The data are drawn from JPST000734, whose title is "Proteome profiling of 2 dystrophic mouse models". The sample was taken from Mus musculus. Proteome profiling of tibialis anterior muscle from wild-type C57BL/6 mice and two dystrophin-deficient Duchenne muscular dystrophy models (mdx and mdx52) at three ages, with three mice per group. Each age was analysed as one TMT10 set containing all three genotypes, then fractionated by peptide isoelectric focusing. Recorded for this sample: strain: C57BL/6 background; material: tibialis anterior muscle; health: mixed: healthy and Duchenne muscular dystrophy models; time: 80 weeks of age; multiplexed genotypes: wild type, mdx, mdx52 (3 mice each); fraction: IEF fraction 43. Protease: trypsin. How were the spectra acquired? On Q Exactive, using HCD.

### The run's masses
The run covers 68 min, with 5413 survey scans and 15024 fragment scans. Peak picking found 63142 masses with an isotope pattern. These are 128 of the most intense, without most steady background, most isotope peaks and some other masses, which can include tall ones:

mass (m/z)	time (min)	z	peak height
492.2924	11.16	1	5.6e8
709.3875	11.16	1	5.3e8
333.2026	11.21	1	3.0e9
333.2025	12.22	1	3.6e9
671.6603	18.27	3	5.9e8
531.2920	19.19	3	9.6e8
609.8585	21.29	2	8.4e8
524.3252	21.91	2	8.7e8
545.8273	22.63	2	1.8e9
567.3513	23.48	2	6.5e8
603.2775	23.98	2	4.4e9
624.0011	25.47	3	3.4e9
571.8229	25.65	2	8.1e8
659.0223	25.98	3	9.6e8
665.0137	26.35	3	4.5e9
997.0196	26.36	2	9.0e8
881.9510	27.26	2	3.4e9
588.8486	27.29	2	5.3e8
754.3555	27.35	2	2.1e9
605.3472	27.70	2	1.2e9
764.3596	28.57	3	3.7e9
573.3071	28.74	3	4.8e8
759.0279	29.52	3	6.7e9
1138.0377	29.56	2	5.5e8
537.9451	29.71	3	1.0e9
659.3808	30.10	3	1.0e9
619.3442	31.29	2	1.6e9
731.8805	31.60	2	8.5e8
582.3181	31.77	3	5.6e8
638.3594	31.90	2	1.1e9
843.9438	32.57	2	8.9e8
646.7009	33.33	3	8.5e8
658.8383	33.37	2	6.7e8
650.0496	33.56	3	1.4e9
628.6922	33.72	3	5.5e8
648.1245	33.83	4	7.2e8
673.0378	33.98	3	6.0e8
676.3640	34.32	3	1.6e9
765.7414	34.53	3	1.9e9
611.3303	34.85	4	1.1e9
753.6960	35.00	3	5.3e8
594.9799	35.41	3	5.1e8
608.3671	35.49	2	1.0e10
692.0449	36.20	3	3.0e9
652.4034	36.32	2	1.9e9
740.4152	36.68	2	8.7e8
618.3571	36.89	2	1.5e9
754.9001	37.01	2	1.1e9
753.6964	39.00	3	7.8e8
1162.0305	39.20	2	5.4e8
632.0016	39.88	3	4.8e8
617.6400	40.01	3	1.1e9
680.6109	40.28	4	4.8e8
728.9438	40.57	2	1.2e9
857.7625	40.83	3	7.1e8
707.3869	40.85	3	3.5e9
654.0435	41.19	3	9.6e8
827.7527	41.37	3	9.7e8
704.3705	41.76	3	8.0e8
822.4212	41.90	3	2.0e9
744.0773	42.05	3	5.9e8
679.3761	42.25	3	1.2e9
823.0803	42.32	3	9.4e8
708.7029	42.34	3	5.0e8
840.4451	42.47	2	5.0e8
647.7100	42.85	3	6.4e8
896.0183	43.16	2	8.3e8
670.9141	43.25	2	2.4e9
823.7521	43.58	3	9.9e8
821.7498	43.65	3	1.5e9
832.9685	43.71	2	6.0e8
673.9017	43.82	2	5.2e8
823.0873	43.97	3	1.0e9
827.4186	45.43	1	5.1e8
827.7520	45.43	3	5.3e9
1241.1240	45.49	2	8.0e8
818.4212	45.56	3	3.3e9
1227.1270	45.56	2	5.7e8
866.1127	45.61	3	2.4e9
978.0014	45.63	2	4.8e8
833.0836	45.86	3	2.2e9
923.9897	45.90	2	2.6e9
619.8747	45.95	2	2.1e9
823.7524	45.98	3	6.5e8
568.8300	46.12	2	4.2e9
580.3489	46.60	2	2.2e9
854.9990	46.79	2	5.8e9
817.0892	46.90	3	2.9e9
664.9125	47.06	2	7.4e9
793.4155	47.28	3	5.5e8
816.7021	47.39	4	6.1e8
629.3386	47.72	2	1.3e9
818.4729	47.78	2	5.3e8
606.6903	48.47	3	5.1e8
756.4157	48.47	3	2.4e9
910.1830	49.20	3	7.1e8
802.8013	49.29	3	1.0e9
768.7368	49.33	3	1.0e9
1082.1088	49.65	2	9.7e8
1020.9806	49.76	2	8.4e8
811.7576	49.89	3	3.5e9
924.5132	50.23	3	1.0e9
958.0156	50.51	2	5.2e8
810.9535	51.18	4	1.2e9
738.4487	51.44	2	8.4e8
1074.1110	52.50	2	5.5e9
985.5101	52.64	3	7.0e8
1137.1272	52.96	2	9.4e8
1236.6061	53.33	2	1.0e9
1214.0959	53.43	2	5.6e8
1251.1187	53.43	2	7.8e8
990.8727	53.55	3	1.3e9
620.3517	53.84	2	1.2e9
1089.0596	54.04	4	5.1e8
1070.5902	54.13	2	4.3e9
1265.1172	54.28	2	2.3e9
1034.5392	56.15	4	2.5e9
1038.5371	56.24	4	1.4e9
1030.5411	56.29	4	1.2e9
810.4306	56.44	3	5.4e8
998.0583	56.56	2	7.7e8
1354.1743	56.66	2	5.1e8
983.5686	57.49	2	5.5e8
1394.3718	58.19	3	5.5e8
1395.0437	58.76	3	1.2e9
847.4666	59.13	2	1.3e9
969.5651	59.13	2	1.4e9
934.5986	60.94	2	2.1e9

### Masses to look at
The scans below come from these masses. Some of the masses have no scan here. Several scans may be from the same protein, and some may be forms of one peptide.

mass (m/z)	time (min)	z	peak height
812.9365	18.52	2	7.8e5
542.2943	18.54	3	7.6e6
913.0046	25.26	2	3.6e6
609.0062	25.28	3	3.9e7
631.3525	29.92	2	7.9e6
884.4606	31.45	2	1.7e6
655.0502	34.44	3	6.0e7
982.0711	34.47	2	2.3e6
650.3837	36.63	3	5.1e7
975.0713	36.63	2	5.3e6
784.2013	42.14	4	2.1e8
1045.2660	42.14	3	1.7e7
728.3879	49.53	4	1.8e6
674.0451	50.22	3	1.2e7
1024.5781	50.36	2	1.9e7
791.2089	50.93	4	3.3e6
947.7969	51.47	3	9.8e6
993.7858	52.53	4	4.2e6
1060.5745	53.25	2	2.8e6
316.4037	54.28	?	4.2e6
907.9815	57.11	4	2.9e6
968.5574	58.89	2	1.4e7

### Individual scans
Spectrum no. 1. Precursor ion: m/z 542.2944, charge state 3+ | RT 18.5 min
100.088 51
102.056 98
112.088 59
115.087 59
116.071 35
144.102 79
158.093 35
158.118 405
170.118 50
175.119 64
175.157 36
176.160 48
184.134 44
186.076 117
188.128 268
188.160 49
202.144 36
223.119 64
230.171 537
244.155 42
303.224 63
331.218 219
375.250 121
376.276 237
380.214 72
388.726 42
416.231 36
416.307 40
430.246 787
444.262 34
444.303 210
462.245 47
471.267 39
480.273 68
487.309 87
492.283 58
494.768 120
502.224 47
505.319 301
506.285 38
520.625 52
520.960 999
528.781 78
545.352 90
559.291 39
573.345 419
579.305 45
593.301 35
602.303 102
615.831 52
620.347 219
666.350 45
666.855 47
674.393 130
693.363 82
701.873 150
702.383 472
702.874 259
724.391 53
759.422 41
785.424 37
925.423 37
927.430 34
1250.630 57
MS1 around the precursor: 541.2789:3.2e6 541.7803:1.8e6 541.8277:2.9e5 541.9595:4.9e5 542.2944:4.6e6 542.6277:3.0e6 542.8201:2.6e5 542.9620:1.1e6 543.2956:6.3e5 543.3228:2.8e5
Matched peaks: y1 at 376.276, y2 at 505.319, y3 at 620.347, y4++ at 388.726, y5++ at 462.245, b1 at 331.218, b2 at 444.303, b3 at 573.345, b4 at 702.383, y2-H2O at 487.309, y2-H2O++ at 244.155, y4-NH3 at 759.422, y4-NH3++ at 380.214, y5-CH4SO++ at 430.246, b5-CH4SO at 785.424, a1 at 303.224, a2 at 416.307, a3 at 545.352, a4 at 674.393, p-CH4SO+++ at 520.960, Imm-E at 102.056, Imm-R-NH3 at 112.088, tag ion at 230.171
Proposed peptide: [TMT6plex]-TLEEM[Oxidation]RDEK[TMT6plex], probability 0.99

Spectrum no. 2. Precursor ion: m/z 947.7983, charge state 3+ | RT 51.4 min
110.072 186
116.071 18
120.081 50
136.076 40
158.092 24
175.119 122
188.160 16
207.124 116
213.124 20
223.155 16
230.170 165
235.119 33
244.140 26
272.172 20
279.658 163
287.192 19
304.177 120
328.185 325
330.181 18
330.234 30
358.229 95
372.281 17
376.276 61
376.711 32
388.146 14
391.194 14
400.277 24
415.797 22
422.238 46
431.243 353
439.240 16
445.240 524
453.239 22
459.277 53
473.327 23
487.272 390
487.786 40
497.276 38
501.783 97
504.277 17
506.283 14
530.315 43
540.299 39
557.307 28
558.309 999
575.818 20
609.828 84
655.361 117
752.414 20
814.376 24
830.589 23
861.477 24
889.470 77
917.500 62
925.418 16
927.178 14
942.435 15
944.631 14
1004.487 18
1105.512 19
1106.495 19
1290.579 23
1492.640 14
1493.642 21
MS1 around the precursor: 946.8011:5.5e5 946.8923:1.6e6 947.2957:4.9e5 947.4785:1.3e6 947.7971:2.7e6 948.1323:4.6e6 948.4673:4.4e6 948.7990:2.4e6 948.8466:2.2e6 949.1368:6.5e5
Matched peaks: y1 at 175.119, y3 at 391.194, y4 at 504.277, y6 at 814.376, y7 at 942.435, y10 at 1290.579, y12 at 1492.640, b1 at 358.229, b2 at 487.272, b3 at 558.309, b4 at 655.361, b5 at 752.414, b6 at 889.470, b6++ at 445.240, b7++ at 501.783, y1-NH3 at 158.092, b3-H2O at 540.299, b9-H2O++ at 609.828, a1 at 330.234, a2 at 459.277, a3 at 530.315, a6 at 861.477, int PH-CO at 207.124, int PH at 235.119, int SDNA at 388.146, Imm-H at 110.072, Imm-F at 120.081, Imm-Y at 136.076, tag ion at 230.170, y12 iso1 at 1493.642
Proposed peptide: [TMT6plex]-QEAPPHIFSISDNAYQFM[Dioxidation]LTDR, probability 0.90

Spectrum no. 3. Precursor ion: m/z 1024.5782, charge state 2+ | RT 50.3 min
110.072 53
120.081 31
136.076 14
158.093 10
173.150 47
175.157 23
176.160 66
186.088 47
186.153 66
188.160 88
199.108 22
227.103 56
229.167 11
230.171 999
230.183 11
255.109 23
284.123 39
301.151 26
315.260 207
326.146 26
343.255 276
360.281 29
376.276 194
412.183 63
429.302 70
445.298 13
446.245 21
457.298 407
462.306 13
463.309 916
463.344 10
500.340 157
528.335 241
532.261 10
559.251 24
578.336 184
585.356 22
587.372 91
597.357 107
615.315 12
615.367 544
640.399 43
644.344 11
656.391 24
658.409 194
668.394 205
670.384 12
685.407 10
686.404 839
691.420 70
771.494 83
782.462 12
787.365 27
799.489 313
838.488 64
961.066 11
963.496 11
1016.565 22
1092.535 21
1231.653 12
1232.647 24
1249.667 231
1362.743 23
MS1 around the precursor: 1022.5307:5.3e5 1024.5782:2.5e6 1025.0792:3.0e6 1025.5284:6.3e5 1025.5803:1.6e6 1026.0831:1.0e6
Matched peaks: y1 at 376.276, y2 at 463.309, y3 at 578.336, y4 at 691.420, y5 at 838.488, y9 at 1249.667, y10 at 1362.743, b1 at 343.255, b2 at 457.298, b3 at 528.335, b4 at 615.367, b5 at 686.404, b6 at 799.489, y2-H2O at 445.298, y9-H2O at 1231.653, y9-NH3 at 1232.647, b4-H2O at 597.357, b5-H2O at 668.394, b6-NH3 at 782.462, a1 at 315.260, a2 at 429.302, a3 at 500.340, a4 at 587.372, a5 at 658.409, a6 at 771.494, int NA-CO at 158.093, int NA at 186.088, int PE-CO at 199.108, int PE at 227.103, int PEG at 284.123, int PEGQ at 412.183, int PEGQF at 559.251, Imm-F at 120.081, tag ion at 230.171
Proposed peptide: [TMT6plex]-LNASAIPEGQFIDSK[TMT6plex], probability 0.99

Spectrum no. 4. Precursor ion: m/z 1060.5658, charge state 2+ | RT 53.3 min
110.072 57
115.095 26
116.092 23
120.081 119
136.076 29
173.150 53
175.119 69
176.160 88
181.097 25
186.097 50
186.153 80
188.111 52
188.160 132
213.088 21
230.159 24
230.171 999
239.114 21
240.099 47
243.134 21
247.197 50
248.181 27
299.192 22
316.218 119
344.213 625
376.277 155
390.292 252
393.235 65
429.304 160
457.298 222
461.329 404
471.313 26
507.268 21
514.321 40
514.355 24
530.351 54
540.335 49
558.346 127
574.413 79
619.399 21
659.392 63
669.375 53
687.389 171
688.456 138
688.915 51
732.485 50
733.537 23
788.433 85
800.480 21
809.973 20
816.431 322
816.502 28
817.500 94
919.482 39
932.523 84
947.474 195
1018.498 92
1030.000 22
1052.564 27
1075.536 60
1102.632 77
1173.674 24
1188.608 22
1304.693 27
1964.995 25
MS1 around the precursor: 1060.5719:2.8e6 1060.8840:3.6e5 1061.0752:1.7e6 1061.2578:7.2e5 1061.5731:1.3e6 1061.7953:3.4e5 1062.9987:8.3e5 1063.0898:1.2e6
Matched peaks: no ion series assigned
Proposed peptide: no peptide assigned

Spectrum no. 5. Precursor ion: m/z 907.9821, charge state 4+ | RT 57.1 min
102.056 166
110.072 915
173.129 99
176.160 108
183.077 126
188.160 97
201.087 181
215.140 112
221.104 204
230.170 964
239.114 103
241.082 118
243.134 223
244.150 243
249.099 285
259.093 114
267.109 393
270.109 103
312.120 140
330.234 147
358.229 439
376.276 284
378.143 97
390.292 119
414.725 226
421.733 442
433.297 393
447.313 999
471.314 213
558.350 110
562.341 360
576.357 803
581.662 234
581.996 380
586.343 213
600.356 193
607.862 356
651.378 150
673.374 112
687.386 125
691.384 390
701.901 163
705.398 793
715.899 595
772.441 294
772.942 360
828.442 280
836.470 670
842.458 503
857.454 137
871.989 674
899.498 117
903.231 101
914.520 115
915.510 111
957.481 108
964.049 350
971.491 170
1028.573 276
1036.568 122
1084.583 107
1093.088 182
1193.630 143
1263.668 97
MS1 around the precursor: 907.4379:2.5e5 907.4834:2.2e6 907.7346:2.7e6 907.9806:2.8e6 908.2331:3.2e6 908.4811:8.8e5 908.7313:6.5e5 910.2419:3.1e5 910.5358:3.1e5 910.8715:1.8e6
Matched peaks: y1 at 376.276, y2 at 433.297, y3 at 562.341, y4 at 691.384, y5 at 828.442, y5++ at 414.725, y6 at 957.481, b1 at 358.229, b2 at 471.314, b3 at 586.343, b5 at 857.454, b6++ at 607.862, b7++ at 651.378, b8++ at 715.899, b9++ at 772.441, b10++ at 836.470, b11++ at 871.989, b12++ at 915.510, b14++ at 1036.568, y4-H2O at 673.374, a1 at 330.234, a3 at 558.350, int EA-H2O at 183.077, int EA at 201.087, int EL-CO at 215.140, int EH-CO at 239.114, int EE-H2O at 241.082, int EL at 243.134, int EH-H2O at 249.099, int EE at 259.093, int EH at 267.109, Imm-E at 102.056, Imm-H at 110.072, tag ion at 230.170, b9++ iso1 at 772.942
Proposed peptide: [TMT6plex]-QIDQE[Methyl]K[TMT6plex]SELQASLEEAEASLEHEEGK[TMT6plex], probability 0.60 / [TMT6plex]-QID[Methyl]QEK[TMT6plex]SELQASLEEAEASLEHEEGK[TMT6plex], probability 0.30
The doubt is over which residue is modified.

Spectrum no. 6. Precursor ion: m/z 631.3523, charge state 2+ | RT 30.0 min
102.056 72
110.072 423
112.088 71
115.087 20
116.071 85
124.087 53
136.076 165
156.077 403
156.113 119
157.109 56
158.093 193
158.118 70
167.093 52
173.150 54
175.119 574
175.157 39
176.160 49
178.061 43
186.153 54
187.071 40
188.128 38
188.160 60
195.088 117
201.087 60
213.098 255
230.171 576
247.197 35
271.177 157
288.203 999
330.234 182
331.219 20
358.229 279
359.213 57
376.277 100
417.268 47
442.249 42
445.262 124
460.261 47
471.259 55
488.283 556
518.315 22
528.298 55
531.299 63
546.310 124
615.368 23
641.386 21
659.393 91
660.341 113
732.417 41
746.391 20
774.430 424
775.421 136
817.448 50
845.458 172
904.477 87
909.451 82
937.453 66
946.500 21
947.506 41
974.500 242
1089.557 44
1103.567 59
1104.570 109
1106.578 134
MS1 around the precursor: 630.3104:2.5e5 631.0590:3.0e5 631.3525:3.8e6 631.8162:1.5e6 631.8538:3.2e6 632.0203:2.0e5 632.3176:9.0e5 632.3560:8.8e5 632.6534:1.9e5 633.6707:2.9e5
Matched peaks: y1 at 175.119, y2 at 288.203, y4 at 488.283, y7 at 817.448, y8 at 904.477, b1 at 358.229, b2 at 445.262, b3 at 546.310, b4 at 659.393, b6 at 845.458, b7 at 974.500, y1-H2O at 157.109, y1-NH3 at 158.093, y2-NH3 at 271.177, y4-NH3 at 471.259, b3-H2O at 528.298, b4-H2O at 641.386, a1 at 330.234, a2 at 417.268, a3 at 518.315, a7 at 946.500, int DA at 187.071, int AE at 201.087, Imm-E at 102.056, Imm-R-NH3 at 112.088, tag ion at 230.171
Proposed peptide: [TMT6plex]-QSTLDAEIR, probability 0.99

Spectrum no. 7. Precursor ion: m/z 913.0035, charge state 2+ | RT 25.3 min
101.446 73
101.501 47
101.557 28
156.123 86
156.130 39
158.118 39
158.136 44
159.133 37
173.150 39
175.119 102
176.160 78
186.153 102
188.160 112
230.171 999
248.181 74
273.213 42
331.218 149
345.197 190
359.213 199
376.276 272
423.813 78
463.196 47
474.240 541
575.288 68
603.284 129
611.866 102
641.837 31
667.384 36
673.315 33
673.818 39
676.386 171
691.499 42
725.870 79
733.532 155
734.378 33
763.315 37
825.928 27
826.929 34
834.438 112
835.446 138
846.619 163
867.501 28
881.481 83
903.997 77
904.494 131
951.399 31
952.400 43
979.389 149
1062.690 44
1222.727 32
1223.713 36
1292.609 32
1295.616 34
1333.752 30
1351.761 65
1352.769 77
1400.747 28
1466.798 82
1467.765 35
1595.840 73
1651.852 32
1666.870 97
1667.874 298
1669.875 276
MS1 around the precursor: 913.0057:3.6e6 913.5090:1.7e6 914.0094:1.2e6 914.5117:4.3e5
Matched peaks: y1 at 376.276, y2 at 733.532, y3 at 846.619, y5 at 1062.690, y6 at 1222.727, y6++ at 611.866, y7 at 1351.761, y7++ at 676.386, y8 at 1466.798, b1 at 359.213, b2 at 474.240, b3 at 603.284, b4 at 763.315, b6 at 979.389, y7-H2O at 1333.752, y7-H2O++ at 667.384, a1 at 331.218, a3 at 575.288, a6 at 951.399, p-H2O++ at 903.997, p-NH3++ at 904.494, tag ion at 230.171, y7 iso1 at 1352.769
Proposed peptide: [TMT6plex]-EDEC[Carbamidomethyl]SELK[TMT6plex]K[TMT6plex], probability 0.99

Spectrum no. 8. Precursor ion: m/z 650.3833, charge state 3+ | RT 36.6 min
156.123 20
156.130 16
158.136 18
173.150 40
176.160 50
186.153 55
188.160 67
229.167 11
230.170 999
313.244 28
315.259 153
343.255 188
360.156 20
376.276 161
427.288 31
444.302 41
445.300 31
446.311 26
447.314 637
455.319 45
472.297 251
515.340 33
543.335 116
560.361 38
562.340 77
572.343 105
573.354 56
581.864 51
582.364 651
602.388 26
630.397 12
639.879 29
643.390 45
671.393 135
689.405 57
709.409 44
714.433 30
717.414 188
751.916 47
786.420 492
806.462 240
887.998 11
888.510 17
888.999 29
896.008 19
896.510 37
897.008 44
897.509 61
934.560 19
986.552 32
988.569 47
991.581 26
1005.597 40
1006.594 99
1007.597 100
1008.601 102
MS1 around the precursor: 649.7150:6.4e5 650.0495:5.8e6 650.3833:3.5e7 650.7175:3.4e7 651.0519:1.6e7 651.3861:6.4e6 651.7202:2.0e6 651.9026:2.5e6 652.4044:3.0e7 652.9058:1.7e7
Matched peaks: y1 at 376.276, y2 at 447.314, y3 at 562.340, y4 at 709.409, y5 at 806.462, y6++ at 582.364, y7++ at 639.879, b1 at 343.255, b2 at 472.297, b3 at 543.335, b4 at 671.393, b5 at 786.420, b6++ at 572.343, b9++ at 751.916, y6-H2O++ at 573.354, a1 at 315.259, a2 at 444.302, a3 at 515.340, int PFD at 360.156, int K[TMT6plex]P at 455.319, int K[TMT6plex]PF at 602.388, int N[Deamidated]K[TMT6plex]PF at 717.414, tag ion at 230.170
Proposed peptide: [TMT6plex]-IEAQN[Deamidated]K[TMT6plex]PFDAK[TMT6plex], probability 0.99

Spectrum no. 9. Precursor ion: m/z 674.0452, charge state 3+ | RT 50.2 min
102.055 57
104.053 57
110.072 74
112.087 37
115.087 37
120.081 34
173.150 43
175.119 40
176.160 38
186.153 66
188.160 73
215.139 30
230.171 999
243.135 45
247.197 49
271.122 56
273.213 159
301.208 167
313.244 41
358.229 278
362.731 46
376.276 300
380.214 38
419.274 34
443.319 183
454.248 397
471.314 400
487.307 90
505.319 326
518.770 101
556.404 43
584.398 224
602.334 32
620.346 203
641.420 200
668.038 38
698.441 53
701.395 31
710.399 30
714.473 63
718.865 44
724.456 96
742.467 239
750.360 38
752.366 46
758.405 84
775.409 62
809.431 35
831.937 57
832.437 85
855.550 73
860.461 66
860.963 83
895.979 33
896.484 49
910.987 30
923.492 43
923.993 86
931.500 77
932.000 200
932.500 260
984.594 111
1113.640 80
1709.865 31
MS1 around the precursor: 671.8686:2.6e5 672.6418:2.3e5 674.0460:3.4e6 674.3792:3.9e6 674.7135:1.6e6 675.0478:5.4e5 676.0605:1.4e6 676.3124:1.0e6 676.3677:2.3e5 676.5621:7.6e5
Relative to scan 1, the neutral mass is about 395.25 Da heavier. Recurring here: that scan's y1, y2 and y3.
Matched peaks: y1 at 376.276, y2 at 505.319, y3 at 620.346, y5++ at 454.248, y6++ at 518.770, y10++ at 718.865, y11++ at 775.409, y13++ at 860.461, b1 at 301.208, b2 at 358.229, b3 at 471.314, b4 at 584.398, b5 at 641.420, b6 at 742.467, b7 at 855.550, b8 at 984.594, b9 at 1113.640, b12++ at 758.405, y2-H2O at 487.307, y3-H2O at 602.334, y4-NH3++ at 380.214, b6-H2O at 724.456, a1 at 273.213, a3 at 443.319, a4 at 556.404, a6 at 714.473, p-H2O+++ at 668.038, int TL at 215.139, int LE at 243.135, Imm-E at 102.055, Imm-M at 104.053, Imm-R-NH3 at 112.087, tag ion at 230.171, y13++ iso1 at 860.963
Proposed peptide: [TMT6plex]-AGLLGTLEEMRDEK[TMT6plex], probability 0.99

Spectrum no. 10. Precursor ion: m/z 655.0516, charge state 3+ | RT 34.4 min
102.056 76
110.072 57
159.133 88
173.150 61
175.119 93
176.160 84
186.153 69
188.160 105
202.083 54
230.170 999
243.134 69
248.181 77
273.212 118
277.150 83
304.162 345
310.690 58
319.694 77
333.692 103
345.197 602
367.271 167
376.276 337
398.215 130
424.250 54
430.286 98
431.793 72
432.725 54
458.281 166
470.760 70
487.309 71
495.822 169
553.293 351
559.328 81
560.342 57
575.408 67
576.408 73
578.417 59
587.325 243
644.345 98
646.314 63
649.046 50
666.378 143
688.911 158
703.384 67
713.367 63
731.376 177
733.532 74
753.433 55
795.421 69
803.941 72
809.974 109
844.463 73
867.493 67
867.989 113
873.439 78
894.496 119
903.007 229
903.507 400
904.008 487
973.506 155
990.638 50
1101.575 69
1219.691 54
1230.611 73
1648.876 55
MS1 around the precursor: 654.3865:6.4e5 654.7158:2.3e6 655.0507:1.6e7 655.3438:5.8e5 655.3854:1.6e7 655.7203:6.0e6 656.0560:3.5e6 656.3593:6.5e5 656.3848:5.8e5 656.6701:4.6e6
Matched peaks: y1 at 376.276, y2 at 733.532, y2++ at 367.271, y3++ at 431.793, y4 at 990.638, y4++ at 495.822, y5++ at 560.342, y8++ at 688.911, y9++ at 753.433, y10++ at 809.974, b1 at 345.197, b2 at 458.281, b3 at 587.325, b4 at 644.345, b5 at 731.376, b6 at 844.463, b7 at 973.506, b9 at 1230.611, y4-NH3++ at 487.309, b5-H2O at 713.367, a2 at 430.286, a3 at 559.328, a5 at 703.384, p-H2O+++ at 649.046, Imm-E at 102.056, tag ion at 230.170
Proposed peptide: [TMT6plex]-DLEGSLEQEK[TMT6plex]K[TMT6plex], probability 0.99

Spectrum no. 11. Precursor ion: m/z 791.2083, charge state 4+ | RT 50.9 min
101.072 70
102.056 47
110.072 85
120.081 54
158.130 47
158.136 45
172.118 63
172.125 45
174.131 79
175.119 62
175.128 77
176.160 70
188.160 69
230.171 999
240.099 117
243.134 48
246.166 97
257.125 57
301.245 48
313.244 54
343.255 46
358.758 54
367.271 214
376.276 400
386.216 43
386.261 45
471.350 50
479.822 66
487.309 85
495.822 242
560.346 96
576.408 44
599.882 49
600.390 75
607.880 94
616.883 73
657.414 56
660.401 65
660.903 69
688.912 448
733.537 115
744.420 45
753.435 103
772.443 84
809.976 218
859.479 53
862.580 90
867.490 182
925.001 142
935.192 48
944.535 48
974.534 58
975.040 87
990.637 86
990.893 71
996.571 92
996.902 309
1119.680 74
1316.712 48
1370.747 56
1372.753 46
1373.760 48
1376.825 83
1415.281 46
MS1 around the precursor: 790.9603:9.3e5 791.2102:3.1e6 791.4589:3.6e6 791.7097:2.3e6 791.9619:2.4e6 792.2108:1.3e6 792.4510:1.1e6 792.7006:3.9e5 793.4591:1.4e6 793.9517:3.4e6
Matched peaks: no ion series assigned
Proposed peptide: not identified

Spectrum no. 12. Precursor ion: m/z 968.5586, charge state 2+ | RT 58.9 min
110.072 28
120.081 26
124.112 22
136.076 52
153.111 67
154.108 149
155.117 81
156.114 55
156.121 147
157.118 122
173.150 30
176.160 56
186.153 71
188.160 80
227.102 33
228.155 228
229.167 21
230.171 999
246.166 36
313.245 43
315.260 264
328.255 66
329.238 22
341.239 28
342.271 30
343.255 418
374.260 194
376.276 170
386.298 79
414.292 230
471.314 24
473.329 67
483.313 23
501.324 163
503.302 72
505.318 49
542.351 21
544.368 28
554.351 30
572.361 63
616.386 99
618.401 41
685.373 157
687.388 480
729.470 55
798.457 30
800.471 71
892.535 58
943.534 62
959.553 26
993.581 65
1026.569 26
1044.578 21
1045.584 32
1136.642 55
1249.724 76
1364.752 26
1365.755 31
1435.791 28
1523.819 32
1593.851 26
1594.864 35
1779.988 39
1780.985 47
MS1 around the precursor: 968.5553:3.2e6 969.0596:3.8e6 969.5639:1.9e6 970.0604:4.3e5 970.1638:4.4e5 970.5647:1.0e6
Matched peaks: y1 at 376.276, y3 at 616.386, y4 at 729.470, y5 at 892.535, y6 at 993.581, y7 at 1136.642, y8 at 1249.724, y9 at 1364.752, y10 at 1435.791, y12 at 1593.851, b1 at 343.255, b2 at 414.292, b3 at 501.324, b4 at 572.361, b5 at 687.388, b6 at 800.471, b7 at 943.534, b8 at 1044.578, b3-H2O at 483.313, b4-H2O at 554.351, b8-H2O at 1026.569, a1 at 315.260, a2 at 386.298, a3 at 473.329, a4 at 544.368, p-H2O++ at 959.553, Imm-Y at 136.076, tag ion at 230.171, y9 iso1 at 1365.755, y12 iso1 at 1594.864
Proposed peptide: [TMT6plex]-LASADIE[Methyl]TYLPE[Methyl]K[TMT6plex], probability 0.90

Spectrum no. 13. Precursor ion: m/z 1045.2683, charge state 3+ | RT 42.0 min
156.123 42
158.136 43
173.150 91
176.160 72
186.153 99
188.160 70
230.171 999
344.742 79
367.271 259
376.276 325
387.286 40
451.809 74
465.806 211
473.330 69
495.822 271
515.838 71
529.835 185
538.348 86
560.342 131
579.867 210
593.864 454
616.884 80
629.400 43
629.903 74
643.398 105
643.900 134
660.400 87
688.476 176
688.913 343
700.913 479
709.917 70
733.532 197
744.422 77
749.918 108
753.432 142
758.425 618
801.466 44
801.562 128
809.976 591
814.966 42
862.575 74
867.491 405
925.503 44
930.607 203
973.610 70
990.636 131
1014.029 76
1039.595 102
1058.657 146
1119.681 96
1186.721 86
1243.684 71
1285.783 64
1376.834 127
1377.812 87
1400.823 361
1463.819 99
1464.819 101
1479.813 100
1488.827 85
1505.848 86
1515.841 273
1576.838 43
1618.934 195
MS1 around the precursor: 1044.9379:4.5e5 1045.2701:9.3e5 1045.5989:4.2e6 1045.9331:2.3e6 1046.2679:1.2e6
Relative to scan 10, the neutral mass is about 1170.65 Da heavier. Shared peaks include scan 10's y2, y2++, y4, y4++, y5++, y8++, y9++ and y10++. Moved by the same mass: that scan's b1 to 1515.841 (b9 here).
Matched peaks: y1 at 376.276, y2 at 733.532, y2++ at 367.271, y3 at 862.575, y4 at 990.636, y4++ at 495.822, y5 at 1119.681, y5++ at 560.342, y6++ at 616.884, y7++ at 660.400, y8++ at 688.913, y9 at 1505.848, y9++ at 753.432, y10 at 1618.934, y10++ at 809.976, y11++ at 867.491, b2 at 688.476, b2++ at 344.742, b3 at 801.562, b4 at 930.607, b4++ at 465.806, b5 at 1058.657, b5++ at 529.835, b6 at 1186.721, b6++ at 593.864, b7 at 1285.783, b7++ at 643.398, b8 at 1400.823, b8++ at 700.913, b9 at 1515.841, b9++ at 758.425, b10++ at 814.966, y4-NH3 at 973.610, y9-NH3 at 1488.827, y9-H2O++ at 744.422, y10-NH3++ at 801.466, b9-NH3++ at 749.918, p-NH3+++ at 1039.595, tag ion at 230.171, b7++ iso1 at 643.900
Proposed peptide: [TMT6plex]-TK[TMT6plex]LEQQVDDLEGSLEQEK[TMT6plex]K[TMT6plex], probability 0.99

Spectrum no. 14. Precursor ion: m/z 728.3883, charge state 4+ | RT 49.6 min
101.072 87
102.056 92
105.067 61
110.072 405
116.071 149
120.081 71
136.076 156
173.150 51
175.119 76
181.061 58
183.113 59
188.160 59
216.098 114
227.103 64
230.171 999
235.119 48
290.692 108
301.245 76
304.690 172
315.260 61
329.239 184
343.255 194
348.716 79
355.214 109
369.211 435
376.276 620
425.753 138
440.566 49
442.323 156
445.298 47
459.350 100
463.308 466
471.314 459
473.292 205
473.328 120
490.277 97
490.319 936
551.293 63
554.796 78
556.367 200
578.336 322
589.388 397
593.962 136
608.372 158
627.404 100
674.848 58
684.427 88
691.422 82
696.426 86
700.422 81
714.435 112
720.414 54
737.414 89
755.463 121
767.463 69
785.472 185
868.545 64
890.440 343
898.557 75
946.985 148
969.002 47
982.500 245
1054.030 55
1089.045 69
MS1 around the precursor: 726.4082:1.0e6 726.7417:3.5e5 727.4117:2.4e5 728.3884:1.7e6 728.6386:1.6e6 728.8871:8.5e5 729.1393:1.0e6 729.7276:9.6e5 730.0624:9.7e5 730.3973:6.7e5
Matched peaks: no ion series assigned
Proposed peptide: none found

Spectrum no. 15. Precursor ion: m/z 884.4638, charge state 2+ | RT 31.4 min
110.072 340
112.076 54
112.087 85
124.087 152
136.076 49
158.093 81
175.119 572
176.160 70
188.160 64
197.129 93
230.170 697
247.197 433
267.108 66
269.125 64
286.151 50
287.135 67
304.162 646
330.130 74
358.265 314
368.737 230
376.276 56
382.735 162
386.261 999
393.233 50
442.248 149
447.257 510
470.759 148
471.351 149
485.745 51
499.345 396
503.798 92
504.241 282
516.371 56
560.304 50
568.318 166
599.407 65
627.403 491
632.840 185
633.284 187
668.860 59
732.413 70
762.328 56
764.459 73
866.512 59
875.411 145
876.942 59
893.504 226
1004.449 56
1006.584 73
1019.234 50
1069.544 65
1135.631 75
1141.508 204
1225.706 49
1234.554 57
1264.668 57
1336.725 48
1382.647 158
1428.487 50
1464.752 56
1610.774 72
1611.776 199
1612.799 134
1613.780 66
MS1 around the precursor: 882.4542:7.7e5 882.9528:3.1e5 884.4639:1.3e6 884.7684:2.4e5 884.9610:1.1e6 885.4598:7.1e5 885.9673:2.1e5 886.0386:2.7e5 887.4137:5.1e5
Matched peaks: no ion series assigned
Proposed peptide: no confident match

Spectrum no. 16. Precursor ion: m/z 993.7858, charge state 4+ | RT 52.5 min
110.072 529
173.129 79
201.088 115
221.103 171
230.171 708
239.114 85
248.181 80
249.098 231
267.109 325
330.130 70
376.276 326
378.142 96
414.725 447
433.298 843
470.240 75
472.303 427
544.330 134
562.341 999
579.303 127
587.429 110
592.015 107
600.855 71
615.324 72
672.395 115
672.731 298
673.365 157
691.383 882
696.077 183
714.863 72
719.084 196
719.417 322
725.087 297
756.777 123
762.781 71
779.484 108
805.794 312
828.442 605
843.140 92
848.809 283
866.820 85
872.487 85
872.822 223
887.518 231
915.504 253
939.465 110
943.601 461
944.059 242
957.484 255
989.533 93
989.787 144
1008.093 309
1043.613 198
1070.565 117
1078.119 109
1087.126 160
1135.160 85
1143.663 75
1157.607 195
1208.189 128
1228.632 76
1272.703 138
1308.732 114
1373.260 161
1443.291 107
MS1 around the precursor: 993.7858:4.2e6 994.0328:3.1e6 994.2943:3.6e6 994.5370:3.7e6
Matched peaks: y1 at 376.276, y2 at 433.298, y3 at 562.341, y4 at 691.383, y5 at 828.442, y5++ at 414.725, y6 at 957.484, y7 at 1070.565, y8 at 1157.607, y8++ at 579.303, y9 at 1228.632, y11++ at 714.863, b1 at 587.429, b4 at 943.601, b4++ at 472.303, b6++ at 600.855, b7++ at 779.484, b9++ at 887.518, b9+++ at 592.015, b10++ at 944.059, b11++ at 1008.093, b11+++ at 672.395, b12++ at 1043.613, b12+++ at 696.077, b13++ at 1087.126, b13+++ at 725.087, b14++ at 1143.663, b14+++ at 762.781, b15++ at 1208.189, b15+++ at 805.794, b16++ at 1272.703, b16+++ at 848.809, b17+++ at 872.487, b18+++ at 915.504, y3-H2O at 544.330, y6-H2O++ at 470.240, b13-H2O++ at 1078.119, b14-NH3++ at 1135.160, p-NH3++++ at 989.533, int EA at 201.088, int EH-CO at 239.114, int EH-H2O at 249.098, int EH at 267.109, int EEA at 330.130, Imm-H at 110.072, tag ion at 230.171, b17+++ iso1 at 872.822, p-NH3++++ iso1 at 989.787
Proposed peptide: [TMT6plex]-K[TMT6plex]QIDQEK[TMT6plex]SELQASLEEAEASLEHEEGK[TMT6plex], probability 0.99

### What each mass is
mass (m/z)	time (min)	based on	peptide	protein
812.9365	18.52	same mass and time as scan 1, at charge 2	[TMT6plex]-TLEEM[Oxidation]RDEK[TMT6plex]	Myh4
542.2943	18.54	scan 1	[TMT6plex]-TLEEM[Oxidation]RDEK[TMT6plex]	Myh4
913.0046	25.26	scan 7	[TMT6plex]-EDEC[Carbamidomethyl]SELK[TMT6plex]K[TMT6plex]	Myh4 (or a close relative)
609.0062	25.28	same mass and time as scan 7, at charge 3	[TMT6plex]-EDEC[Carbamidomethyl]SELK[TMT6plex]K[TMT6plex]	Myh4 (or a close relative)
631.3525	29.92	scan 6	[TMT6plex]-QSTLDAEIR	Myh4 (or a close relative)
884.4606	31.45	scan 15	unknown	-
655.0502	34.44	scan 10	[TMT6plex]-DLEGSLEQEK[TMT6plex]K[TMT6plex]	Myh4 (or a close relative)
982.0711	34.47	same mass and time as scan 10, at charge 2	[TMT6plex]-DLEGSLEQEK[TMT6plex]K[TMT6plex]	Myh4 (or a close relative)
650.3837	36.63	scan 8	[TMT6plex]-IEAQN[Deamidated]K[TMT6plex]PFDAK[TMT6plex]	Myh4 (or a close relative)
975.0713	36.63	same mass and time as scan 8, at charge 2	[TMT6plex]-IEAQN[Deamidated]K[TMT6plex]PFDAK[TMT6plex]	Myh4 (or a close relative)
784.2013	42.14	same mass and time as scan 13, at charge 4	[TMT6plex]-TK[TMT6plex]LEQQVDDLEGSLEQEK[TMT6plex]K[TMT6plex]	Myh4 (or a close relative)
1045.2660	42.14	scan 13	[TMT6plex]-TK[TMT6plex]LEQQVDDLEGSLEQEK[TMT6plex]K[TMT6plex]	Myh4 (or a close relative)
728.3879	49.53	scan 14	unknown	-
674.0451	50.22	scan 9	[TMT6plex]-AGLLGTLEEMRDEK[TMT6plex]	Myh4
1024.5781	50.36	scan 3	[TMT6plex]-LNASAIPEGQFIDSK[TMT6plex]	Myh4 (or a close relative)
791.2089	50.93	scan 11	unknown	-
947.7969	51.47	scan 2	[TMT6plex]-QEAPPHIFSISDNAYQFM[Dioxidation]LTDR	Myh4 (or a close relative)
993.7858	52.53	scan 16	[TMT6plex]-K[TMT6plex]QIDQEK[TMT6plex]SELQASLEEAEASLEHEEGK[TMT6plex]	Myh4
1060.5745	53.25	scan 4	unknown	-
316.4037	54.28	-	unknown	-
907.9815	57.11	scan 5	[TMT6plex]-QIDQE[Methyl]K[TMT6plex]SELQASLEEAEASLEHEEGK[TMT6plex] (site uncertain)	Myh4
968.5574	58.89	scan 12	[TMT6plex]-LASADIE[Methyl]TYLPE[Methyl]K[TMT6plex]	a variant or close relative of Myh4

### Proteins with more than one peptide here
- Scans 1, 2, 3, 5, 6, 7, 8, 9, 10, 12, 13 and 16: 12 peptides of Myosin-4 (Myh4, Q5SX39) or of its close relatives.